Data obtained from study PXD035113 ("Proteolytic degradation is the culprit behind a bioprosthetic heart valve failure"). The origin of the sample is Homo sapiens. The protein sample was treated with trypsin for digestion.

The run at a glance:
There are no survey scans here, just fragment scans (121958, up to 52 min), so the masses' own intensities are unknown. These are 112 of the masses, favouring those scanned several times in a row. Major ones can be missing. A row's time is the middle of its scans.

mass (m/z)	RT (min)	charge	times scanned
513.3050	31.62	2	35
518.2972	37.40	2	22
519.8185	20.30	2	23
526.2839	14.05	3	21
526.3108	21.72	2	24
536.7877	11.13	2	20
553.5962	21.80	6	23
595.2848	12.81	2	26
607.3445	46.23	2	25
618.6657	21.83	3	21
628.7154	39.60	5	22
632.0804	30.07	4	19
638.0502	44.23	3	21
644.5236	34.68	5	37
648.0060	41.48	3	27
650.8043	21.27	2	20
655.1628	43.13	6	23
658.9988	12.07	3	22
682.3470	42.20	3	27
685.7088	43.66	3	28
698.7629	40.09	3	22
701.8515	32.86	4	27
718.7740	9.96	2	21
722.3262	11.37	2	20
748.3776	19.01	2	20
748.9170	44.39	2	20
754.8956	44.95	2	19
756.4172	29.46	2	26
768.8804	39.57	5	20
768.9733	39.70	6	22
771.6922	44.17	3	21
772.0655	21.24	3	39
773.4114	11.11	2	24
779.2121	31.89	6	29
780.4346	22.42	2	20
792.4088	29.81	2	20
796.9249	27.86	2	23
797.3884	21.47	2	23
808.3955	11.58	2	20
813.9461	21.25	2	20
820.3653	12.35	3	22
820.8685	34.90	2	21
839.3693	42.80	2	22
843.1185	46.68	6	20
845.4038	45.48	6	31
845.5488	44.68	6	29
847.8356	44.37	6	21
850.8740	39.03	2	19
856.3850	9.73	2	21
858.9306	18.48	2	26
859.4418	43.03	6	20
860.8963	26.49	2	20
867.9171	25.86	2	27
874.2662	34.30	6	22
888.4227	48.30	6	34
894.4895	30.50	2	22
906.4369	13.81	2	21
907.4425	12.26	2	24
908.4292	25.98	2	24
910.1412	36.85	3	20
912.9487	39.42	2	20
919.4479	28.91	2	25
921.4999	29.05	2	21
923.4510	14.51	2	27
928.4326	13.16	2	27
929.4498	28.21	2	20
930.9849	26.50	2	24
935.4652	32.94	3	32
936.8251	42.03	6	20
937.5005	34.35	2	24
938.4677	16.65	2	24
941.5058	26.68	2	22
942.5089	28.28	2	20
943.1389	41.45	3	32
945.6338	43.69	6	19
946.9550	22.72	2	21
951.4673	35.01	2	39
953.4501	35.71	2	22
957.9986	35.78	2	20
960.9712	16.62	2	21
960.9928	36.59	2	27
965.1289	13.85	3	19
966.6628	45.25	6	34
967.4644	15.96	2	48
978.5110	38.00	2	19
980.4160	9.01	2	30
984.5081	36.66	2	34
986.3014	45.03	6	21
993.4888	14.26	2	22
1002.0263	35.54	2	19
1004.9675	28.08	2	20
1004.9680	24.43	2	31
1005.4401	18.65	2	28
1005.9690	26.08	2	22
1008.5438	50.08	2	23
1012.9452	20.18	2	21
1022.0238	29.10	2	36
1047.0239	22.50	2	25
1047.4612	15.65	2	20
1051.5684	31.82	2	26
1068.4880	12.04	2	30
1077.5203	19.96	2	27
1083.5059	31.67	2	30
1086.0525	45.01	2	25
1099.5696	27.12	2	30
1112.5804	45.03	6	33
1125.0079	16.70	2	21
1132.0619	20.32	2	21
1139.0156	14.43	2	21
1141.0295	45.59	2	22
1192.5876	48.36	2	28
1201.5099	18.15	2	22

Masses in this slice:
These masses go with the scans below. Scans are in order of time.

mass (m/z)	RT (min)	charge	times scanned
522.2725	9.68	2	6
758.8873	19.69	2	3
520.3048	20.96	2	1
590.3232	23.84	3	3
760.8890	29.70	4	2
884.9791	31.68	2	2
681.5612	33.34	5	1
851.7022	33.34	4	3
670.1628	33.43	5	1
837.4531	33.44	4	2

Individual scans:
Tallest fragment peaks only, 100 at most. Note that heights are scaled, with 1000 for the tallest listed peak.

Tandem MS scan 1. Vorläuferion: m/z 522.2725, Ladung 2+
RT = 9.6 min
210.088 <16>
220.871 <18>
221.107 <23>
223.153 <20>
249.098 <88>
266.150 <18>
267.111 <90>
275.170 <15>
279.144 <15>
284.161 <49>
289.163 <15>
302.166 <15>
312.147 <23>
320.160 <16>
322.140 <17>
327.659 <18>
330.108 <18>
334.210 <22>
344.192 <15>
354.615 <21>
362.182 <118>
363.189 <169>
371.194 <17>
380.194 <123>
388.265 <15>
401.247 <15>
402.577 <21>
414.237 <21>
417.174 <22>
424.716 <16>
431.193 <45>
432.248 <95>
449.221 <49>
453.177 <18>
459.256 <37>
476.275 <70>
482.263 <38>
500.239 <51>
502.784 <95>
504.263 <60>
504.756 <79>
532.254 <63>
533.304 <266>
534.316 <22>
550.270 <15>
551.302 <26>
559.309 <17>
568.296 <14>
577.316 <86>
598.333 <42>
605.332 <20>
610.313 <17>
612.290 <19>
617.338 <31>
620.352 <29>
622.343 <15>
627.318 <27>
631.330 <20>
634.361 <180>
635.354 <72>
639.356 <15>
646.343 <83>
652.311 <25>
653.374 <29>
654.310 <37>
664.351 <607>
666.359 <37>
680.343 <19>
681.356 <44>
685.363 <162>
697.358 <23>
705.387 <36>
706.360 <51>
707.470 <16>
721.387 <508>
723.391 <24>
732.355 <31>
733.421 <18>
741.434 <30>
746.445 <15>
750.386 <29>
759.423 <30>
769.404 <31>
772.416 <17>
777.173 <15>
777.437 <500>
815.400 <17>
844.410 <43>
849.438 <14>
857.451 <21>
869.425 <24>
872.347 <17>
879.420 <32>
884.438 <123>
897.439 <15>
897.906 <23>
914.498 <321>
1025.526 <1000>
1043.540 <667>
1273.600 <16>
Matches:
* EHLSTLSEK: 99%
Fragment ions: 249.098 b2-H2O; 267.111 b2; 289.163 y5^2; 362.182 b3-H2O; 363.189 y3; 380.194 b3; 449.221 b8^2; 476.275 y4; 550.270 b5-H2O; 559.309 y5-H2O; 577.316 y5; 646.343 y6-H2O; 664.351 y6; 681.356 b6; 750.386 b7-H2O; 759.423 y7-H2O; 777.437 y7; 879.420 b8-H2O; 897.439 b8; 914.498 y8; 1043.540 parent

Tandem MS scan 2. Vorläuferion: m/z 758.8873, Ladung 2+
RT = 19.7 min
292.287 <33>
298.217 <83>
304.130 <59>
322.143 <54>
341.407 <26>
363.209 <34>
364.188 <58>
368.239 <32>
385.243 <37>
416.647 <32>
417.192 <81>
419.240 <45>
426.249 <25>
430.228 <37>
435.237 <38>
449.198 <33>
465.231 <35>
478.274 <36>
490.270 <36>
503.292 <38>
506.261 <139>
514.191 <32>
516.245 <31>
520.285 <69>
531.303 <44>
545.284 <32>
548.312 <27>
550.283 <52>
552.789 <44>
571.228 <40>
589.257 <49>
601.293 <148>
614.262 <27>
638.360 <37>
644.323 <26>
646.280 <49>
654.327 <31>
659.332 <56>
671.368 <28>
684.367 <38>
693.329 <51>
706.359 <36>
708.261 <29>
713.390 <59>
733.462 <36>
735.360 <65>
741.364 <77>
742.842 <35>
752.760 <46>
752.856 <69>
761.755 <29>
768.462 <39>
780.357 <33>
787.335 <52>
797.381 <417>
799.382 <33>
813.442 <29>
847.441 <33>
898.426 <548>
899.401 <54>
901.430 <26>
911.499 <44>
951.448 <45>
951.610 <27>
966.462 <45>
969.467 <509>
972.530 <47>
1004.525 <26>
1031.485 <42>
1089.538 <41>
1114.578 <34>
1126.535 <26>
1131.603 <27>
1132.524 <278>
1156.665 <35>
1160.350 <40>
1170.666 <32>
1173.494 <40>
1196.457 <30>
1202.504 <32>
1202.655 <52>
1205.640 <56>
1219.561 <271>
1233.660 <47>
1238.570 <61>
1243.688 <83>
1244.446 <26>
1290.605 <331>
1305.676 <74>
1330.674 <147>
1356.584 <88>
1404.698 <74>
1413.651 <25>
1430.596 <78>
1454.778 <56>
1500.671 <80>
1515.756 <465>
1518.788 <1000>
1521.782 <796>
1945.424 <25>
Matches:
* ILASYATGSSVEYR: 90%
Fragment ions: 298.217 b3; 304.130 int. ASY-H2O; 322.143 int. ASY; 385.243 b4; 548.312 b5; 693.329 y13-H2O^2; 780.357 y7-NH3; 797.381 y7; 898.426 y8; 951.448 y9-H2O; 969.467 y9; 1132.524 y10; 1219.561 y11; 1290.605 y12

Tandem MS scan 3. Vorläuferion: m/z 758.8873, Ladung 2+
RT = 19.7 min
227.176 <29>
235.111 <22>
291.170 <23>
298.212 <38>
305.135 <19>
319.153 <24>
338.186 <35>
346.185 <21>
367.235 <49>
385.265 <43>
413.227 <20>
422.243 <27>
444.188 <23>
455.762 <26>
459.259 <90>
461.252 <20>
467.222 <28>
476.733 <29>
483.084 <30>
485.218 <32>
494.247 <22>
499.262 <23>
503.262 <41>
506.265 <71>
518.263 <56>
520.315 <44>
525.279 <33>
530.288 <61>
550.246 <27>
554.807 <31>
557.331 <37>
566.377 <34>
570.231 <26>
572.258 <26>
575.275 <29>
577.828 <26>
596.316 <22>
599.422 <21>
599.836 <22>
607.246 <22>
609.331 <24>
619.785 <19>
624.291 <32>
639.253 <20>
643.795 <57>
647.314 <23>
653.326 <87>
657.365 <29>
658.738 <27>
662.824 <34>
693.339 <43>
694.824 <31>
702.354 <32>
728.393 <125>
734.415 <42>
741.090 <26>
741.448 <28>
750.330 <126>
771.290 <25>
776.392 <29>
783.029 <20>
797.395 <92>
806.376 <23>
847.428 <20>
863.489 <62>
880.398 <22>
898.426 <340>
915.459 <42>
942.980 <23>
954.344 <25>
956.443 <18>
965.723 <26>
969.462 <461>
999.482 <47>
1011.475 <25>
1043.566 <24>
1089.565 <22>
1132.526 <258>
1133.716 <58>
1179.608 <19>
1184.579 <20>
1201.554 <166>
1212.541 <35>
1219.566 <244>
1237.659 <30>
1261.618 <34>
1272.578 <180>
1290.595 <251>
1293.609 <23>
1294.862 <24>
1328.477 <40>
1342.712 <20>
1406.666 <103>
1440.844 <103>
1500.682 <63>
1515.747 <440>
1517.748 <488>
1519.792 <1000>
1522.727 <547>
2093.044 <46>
Same precursor as scan 2 and at about the same time. The peaks in common include that scan's b3, y8, y9, y10, y11 and y12.
Matches:
* ILASYATGSSVEYR: 99%
Fragment ions: 227.176 b2; 298.212 b3; 338.186 y2; 367.235 b4-H2O; 467.222 y3; 653.326 y5; 693.339 y13-H2O^2; 702.354 y13^2; 898.426 y8; 969.462 y9; 1132.526 y10; 1201.554 y11-H2O; 1219.566 y11; 1272.578 y12-H2O; 1290.595 y12

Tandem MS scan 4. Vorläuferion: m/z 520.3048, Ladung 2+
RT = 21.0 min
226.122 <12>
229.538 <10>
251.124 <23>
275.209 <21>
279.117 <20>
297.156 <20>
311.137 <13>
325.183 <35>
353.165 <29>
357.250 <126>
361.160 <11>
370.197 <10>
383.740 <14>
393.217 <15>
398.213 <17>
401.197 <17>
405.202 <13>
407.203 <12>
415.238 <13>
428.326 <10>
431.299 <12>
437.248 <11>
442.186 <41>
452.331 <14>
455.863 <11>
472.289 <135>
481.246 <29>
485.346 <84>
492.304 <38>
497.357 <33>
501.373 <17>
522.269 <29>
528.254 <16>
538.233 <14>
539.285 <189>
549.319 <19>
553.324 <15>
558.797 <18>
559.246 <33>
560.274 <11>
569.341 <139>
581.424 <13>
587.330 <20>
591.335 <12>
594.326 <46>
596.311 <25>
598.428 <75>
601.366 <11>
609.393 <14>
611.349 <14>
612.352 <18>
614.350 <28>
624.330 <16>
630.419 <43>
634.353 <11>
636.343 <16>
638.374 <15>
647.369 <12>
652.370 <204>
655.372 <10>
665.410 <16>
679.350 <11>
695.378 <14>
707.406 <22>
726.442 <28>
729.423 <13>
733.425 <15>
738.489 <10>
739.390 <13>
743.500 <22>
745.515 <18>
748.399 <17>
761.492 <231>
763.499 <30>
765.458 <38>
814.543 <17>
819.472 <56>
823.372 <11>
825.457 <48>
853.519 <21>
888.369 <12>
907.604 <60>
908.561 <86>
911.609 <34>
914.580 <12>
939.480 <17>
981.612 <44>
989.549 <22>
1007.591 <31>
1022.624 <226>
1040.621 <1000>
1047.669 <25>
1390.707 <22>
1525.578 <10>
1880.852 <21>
Matches:
* MFYIKPIK: 99%
Fragment ions: 251.124 a2; 279.117 b2; 357.250 y3; 442.186 b3; 485.346 y4; 598.428 y5; 761.492 y6; 908.561 y7

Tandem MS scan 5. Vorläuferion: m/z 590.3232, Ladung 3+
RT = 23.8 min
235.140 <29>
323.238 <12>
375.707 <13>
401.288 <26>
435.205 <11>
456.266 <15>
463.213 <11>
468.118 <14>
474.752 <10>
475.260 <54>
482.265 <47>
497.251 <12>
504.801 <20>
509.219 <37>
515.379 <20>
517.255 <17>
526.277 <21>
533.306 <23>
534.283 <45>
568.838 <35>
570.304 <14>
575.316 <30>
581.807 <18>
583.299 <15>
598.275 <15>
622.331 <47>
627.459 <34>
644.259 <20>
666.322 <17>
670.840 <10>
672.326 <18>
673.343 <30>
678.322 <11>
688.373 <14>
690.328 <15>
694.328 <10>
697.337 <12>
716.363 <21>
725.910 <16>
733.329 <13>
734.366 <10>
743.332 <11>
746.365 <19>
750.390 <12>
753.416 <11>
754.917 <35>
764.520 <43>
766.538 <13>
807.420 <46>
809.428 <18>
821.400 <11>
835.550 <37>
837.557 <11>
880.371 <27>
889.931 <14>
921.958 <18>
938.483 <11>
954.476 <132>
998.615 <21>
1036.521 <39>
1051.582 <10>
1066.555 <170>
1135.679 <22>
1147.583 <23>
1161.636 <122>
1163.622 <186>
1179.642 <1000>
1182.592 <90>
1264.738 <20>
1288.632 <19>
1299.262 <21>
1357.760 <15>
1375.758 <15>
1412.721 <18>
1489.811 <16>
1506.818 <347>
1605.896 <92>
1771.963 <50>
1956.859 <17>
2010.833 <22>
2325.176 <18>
Matches:
* YVGGQEH(+15.99)FAHLLILR: 55%
* another sequence or form: 45%
Fragment ions: 401.288 y3; 627.459 y5; 688.373 y11-NH3^2; 764.520 y6; 835.550 y7; 1135.679 y9; 1264.738 y10; 1375.758 y11-NH3; 1489.811 y13-NH3; 1506.818 y13; 1605.896 y14

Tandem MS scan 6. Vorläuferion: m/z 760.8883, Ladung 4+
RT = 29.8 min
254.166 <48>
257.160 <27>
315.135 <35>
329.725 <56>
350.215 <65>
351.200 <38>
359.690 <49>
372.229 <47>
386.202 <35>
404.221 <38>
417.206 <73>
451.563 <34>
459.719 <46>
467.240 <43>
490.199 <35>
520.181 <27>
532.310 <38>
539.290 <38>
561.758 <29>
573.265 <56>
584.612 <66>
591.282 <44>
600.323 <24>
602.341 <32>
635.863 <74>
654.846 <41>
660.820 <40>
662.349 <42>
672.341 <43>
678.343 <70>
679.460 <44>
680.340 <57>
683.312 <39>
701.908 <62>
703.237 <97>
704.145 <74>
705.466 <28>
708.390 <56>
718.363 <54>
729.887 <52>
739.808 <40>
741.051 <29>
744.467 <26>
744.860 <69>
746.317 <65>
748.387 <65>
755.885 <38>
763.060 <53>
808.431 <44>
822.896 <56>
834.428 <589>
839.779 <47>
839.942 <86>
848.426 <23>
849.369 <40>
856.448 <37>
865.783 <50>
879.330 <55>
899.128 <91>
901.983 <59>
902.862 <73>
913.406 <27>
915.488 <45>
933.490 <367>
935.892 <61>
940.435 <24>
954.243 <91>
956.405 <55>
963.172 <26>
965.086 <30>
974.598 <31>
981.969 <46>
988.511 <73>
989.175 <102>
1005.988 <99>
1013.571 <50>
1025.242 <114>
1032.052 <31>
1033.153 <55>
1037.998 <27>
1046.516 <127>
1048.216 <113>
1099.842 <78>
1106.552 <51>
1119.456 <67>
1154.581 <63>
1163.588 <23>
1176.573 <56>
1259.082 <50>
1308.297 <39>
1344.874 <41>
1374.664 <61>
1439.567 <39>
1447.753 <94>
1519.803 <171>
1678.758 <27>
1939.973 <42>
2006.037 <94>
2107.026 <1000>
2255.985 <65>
Matches:
* YVRPGGGFVPNFQLFEKGDVNGEKEQK with an M+1 precursor: 20%
* YVRPGGGFVPNFQLFEKGDVN(+0.98)GEKEQK: 15%
* YVRPGGGFVPN(+0.98)FQLFEKGDVNGEKEQK: 10%
* YVRPGGGFVPNFQ(+0.98)LFEKGDVNGEKEQK: 5%
* another sequence or form: 50%
Fragment ions for the first candidate: 257.160 y2-H2O; 359.690 y6^2; 386.202 y3-H2O; 404.221 y3; 532.310 y4; 718.363 y6; 834.428 b8; 915.488 b9-H2O; 933.490 b9; 988.511 b18-H2O^2; 1046.516 y9; 1374.664 b25-NH3^2; 2107.026 y18

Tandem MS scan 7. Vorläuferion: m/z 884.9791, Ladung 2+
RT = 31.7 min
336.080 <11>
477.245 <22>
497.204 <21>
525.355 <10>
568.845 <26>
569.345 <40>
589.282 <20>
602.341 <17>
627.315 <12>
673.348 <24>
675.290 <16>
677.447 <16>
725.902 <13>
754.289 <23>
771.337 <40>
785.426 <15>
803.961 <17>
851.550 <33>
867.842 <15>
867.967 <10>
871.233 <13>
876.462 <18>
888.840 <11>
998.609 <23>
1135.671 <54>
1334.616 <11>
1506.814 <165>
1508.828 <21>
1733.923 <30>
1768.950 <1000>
Matches:
* YVGGQEHFAH(+15.99)LLILR: 35%
* another sequence or form: 65%
Fragment ions: 771.337 b7; 851.550 y7; 876.462 parent-NH3^2; 998.609 y8; 1135.671 y9; 1506.814 y13; 1768.950 parent

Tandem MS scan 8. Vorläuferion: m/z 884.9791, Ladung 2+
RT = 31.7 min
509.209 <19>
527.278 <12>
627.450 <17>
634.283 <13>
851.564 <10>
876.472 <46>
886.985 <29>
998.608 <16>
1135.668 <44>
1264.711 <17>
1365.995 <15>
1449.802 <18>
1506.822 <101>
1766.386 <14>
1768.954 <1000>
Matches:
* YVGGQEHFAH(+15.99)LLILR: 35%
* another sequence or form: 65%
Fragment ions: 627.450 y5; 634.283 b6; 876.472 parent-NH3^2; 998.608 y8; 1135.668 y9; 1264.711 y10; 1449.802 y12; 1506.822 y13

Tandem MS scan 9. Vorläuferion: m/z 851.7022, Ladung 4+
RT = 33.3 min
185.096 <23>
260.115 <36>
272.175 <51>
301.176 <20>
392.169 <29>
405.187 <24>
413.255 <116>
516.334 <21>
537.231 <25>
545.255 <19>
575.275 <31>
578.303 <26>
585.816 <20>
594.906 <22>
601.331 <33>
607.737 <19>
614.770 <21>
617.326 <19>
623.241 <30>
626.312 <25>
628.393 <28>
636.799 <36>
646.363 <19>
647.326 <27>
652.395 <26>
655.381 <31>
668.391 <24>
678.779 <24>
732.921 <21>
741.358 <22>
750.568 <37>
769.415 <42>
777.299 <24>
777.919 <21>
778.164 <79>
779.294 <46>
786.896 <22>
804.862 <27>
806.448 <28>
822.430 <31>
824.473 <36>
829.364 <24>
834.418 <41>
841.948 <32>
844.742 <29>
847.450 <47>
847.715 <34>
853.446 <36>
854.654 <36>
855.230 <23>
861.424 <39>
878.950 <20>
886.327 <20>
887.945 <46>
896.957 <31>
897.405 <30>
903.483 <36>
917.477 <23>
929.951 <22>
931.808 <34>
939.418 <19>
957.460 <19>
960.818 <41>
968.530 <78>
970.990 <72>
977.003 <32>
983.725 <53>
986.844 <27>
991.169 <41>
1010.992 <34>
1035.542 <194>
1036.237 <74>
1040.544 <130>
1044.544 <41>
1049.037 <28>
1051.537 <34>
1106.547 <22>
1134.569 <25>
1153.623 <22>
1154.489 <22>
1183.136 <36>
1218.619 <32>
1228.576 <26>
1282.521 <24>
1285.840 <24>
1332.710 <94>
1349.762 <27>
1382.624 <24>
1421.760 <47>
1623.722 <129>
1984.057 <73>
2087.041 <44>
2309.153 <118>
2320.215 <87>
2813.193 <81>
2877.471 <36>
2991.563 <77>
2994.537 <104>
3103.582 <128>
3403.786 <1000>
Matches:
* WLILEK(+57.02)QKPDGVFQEDAPVIHQEMIGGLR: 25%
* WLILEKQKPD(+57.02)GVFQEDAPVIHQEMIGGLR: 10%
* another sequence or form: 65%
Positional isomers that this scan does not fully resolve.
Fragment ions for the first candidate: 272.175 a2; 413.255 b3; 646.363 y6; 647.326 y17^3; 655.381 b5; 732.921 b12^2; 806.448 b13^2; 847.450 parent-NH3^4; 887.945 y16-H2O^2; 896.957 y16^2; 903.483 y8; 1035.542 y27^3; 1040.544 y9; 1153.623 y10; 1218.619 y22^2; 1332.710 y12-NH3; 1349.762 y12; 1984.057 b16; 2991.563 y26; 3403.786 parent

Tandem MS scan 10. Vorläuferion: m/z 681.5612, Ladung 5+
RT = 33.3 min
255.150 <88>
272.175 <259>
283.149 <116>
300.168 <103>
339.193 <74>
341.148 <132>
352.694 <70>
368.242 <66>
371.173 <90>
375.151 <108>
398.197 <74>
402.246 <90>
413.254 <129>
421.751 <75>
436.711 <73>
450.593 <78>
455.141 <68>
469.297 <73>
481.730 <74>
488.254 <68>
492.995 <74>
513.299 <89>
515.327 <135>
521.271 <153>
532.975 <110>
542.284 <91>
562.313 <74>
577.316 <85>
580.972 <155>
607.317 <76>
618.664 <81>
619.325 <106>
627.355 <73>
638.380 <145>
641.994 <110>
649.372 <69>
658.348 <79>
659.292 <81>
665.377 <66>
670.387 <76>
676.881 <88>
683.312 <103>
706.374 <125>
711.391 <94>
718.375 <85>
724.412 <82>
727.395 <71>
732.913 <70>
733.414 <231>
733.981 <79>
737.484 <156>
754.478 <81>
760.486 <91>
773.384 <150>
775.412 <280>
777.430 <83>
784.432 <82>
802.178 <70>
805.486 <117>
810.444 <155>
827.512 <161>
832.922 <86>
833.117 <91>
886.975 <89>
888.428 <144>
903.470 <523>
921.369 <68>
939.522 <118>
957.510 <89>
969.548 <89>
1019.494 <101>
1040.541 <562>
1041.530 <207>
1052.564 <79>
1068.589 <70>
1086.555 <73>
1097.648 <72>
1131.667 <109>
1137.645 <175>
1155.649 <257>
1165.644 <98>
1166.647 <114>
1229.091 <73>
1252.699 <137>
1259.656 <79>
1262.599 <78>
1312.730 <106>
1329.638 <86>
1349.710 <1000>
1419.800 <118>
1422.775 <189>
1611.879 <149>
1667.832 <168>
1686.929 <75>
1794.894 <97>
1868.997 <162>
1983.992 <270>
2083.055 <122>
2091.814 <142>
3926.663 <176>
Matches:
* WLILEK(+57.02)QKPDGVFQEDAPVIHQEMIGGLR: 25%
* WLILEKQK(+57.02)PDGVFQEDAPVIHQEMIGGLR: 25%
* WLILEKQKPD(+57.02)GVFQEDAPVIHQEMIGGLR: 10%
* WLILE(+57.02)KQKPDGVFQEDAPVIHQEMIGGLR: 10%
* another sequence or form: 30%
Positional isomers that this scan does not fully resolve.
Fragment ions for the first candidate: 272.175 a2; 300.168 b2; 402.246 y4; 413.254 b3; 515.327 y5; 577.316 y10^2; 724.412 b12-NH3^2; 732.913 b12^2; 775.412 y7; 832.922 y15^2; 888.428 y16-NH3^2; 903.470 y8; 1040.541 y9; 1252.699 y11; 1349.710 y12; 1611.879 b13; 1868.997 b15; 1983.992 b16

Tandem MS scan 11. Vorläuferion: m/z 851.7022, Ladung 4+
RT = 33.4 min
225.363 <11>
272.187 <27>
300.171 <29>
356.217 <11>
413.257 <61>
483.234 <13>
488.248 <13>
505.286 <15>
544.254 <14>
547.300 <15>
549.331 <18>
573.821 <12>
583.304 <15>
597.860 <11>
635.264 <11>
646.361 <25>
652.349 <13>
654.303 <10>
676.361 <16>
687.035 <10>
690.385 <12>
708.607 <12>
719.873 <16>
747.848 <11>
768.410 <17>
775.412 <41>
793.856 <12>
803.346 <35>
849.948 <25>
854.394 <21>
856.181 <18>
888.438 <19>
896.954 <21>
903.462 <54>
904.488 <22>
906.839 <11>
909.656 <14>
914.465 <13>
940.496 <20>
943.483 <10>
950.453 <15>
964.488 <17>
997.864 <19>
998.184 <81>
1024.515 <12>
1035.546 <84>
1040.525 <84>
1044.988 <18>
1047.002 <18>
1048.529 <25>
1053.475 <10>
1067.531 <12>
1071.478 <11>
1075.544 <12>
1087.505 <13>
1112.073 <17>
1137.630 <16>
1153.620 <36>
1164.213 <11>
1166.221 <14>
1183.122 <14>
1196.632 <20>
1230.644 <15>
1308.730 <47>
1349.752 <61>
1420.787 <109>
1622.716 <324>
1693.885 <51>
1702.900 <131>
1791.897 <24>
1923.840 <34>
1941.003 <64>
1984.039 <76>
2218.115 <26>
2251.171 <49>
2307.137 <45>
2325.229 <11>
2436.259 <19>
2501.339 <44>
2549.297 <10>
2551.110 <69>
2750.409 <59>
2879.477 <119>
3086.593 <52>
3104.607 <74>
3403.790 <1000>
Matches:
* WLILEK(+57.02)QKPDGVFQEDAPVIHQEMIGGLR: 15%
* WLILEKQK(+57.02)PDGVFQEDAPVIHQEMIGGLR: 10%
* WLILE(+57.02)KQKPDGVFQEDAPVIHQEMIGGLR: 5%
* WLILEKQKPD(+57.02)GVFQEDAPVIHQEMIGGLR: 5%
* another sequence or form: 65%
Positional isomers that this scan does not fully resolve.
Fragment ions for the first candidate: 300.171 b2; 356.217 int. ILE; 413.257 b3; 646.361 y6; 768.410 y14^2; 775.412 y7; 888.438 y16-NH3^2; 896.954 y16^2; 903.462 y8; 997.864 y26^3; 1035.546 y27^3; 1040.525 y9; 1048.529 y19^2; 1067.531 b18-H2O^2; 1153.620 y10; 1308.730 b10; 1349.752 y12; 1420.787 y13; 1984.039 b16; 2251.171 b19; 2436.259 y22; 2501.339 b21; 3086.593 y27-H2O; 3104.607 y27; 3403.790 parent

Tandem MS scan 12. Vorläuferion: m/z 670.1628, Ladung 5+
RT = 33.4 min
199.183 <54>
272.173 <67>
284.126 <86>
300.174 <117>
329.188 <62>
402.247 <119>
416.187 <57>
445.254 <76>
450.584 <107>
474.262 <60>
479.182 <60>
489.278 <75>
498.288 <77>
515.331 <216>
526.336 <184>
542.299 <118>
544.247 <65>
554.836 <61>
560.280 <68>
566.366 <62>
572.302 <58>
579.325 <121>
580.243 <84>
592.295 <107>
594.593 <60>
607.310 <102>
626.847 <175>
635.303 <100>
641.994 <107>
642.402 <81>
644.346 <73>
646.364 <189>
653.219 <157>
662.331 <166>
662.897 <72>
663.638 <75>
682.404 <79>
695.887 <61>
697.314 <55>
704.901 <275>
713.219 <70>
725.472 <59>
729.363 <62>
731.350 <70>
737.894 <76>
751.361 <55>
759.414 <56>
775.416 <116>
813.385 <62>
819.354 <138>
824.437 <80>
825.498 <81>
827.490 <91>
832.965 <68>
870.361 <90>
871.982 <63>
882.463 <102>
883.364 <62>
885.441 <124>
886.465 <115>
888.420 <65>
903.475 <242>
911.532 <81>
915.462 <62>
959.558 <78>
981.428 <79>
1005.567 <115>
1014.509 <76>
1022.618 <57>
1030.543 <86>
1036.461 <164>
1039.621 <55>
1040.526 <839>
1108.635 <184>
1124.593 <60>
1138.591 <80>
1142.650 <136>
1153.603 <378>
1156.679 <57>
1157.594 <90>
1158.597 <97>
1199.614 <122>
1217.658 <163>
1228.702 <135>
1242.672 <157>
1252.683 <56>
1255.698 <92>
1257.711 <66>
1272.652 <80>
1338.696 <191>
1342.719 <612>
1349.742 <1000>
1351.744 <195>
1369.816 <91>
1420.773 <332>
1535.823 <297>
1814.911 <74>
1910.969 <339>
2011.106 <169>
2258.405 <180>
Matches:
* WLILEKQKPDGVFQEDAPVIHQEMIGGLR: 90%
Fragment ions: 272.173 a2; 284.126 int. DAP; 300.174 b2; 402.247 y4; 450.584 y12^3; 474.262 y13^3; 515.331 y5; 526.336 b4; 626.847 y11^2; 646.364 y6; 695.887 b12-NH3^2; 775.416 y7; 832.965 b14-H2O^2; 903.475 y8; 911.532 b7; 1022.618 b8-NH3; 1039.621 b8; 1040.526 y9; 1153.603 y10; 1252.683 y11; 1349.742 y12; 1420.773 y13; 1535.823 y14

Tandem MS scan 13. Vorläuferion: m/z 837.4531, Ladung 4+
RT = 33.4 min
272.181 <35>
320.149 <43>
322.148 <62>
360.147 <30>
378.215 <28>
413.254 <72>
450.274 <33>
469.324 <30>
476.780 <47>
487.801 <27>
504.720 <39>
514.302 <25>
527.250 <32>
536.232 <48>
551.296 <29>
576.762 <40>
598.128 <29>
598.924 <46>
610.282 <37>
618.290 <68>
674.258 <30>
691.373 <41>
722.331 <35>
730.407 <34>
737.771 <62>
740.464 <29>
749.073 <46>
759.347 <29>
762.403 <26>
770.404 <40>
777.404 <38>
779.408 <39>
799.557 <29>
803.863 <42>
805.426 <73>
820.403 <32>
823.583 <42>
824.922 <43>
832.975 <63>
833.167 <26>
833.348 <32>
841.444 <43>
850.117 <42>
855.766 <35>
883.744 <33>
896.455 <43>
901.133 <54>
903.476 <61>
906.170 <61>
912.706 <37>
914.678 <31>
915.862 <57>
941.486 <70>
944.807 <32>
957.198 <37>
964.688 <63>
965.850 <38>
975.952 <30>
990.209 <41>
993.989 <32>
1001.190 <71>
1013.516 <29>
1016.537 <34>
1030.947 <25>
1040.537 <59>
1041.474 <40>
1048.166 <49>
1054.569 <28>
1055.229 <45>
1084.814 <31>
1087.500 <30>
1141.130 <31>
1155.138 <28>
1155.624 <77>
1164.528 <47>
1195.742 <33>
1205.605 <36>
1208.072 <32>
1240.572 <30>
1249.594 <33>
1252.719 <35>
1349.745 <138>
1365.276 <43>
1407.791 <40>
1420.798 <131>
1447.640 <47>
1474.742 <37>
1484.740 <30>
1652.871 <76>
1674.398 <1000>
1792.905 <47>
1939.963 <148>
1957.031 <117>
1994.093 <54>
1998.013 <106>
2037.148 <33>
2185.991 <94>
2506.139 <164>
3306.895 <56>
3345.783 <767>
The same neutral mass as scan 12, at another charge and at about the same time. The peaks in common include scan 12's y8, y9, y12 and y13.
Matches:
* WLILEKQKPDGVFQEDAPVIHQEMIGGLR: 90%
Fragment ions: 272.181 a2; 413.254 b3; 832.975 b14-H2O^2; 901.133 b23^3; 903.476 y8; 944.807 b24^3; 1016.537 y27^3; 1040.537 y9; 1349.745 y12; 1407.791 b12; 1420.798 y13; 1792.905 y16; 1939.963 y17; 1998.013 b17

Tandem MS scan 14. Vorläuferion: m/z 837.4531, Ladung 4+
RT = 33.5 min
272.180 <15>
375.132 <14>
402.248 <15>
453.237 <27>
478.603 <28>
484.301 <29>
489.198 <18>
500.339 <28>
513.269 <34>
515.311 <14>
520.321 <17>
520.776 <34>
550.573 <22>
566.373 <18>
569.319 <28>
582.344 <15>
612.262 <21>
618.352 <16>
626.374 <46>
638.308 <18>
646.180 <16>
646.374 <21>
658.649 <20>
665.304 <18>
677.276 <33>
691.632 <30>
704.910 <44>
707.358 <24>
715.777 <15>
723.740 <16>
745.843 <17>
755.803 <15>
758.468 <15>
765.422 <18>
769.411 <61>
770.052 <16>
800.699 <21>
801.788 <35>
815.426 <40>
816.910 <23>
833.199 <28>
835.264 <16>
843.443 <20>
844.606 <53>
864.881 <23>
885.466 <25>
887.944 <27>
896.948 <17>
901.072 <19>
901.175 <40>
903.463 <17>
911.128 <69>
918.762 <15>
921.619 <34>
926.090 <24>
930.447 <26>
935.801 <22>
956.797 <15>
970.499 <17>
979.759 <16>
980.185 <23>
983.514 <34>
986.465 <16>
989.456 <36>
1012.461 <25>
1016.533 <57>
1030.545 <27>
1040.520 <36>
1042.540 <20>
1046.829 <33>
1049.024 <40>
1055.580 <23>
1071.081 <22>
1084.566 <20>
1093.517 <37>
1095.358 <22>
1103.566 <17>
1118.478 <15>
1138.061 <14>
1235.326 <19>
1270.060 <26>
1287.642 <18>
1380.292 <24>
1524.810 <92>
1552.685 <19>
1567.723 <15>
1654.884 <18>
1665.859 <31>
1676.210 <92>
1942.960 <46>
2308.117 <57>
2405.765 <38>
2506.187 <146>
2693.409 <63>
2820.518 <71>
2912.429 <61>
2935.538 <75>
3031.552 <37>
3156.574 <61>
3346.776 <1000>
The same precursor as scan 13 and at about the same time. Shared peaks include scan 13's y8, y9 and y27^3.
Matches:
* WLILEKQKPDGVFQEDAPVIHQEMIGGLR: 90%
Fragment ions: 272.180 a2; 402.248 y4; 520.321 b8^2; 520.776 y9^2; 646.374 y6; 769.411 b13-NH3^2; 770.052 y21^3; 815.426 b21^3; 833.199 parent-NH3^4; 885.466 y8-H2O; 887.944 y16-H2O^2; 896.948 y16^2; 903.463 y8; 970.499 y17^2; 1016.533 y27^3; 1040.520 y9; 2308.117 y21; 3346.776 parent

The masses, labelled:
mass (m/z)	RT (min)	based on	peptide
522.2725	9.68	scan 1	EHLSTLSEK
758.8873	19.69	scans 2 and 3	ILASYATGSSVEYR
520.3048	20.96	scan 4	MFYIKPIK
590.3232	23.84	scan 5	YVGGQEH(+15.99)FAHLLILR (uncertain)
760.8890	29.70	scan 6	YVRPGGGFVPNFQLFEKGDVNGEKEQK with an M+1 precursor (only a guess)
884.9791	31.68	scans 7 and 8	YVGGQEHFAH(+15.99)LLILR (only a guess)
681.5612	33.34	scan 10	WLILEK(+57.02)QKPDGVFQEDAPVIHQEMIGGLR (only a guess)
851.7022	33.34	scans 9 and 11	WLILEK(+57.02)QKPDGVFQEDAPVIHQEMIGGLR (only a guess)
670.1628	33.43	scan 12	WLILEKQKPDGVFQEDAPVIHQEMIGGLR
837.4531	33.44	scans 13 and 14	WLILEKQKPDGVFQEDAPVIHQEMIGGLR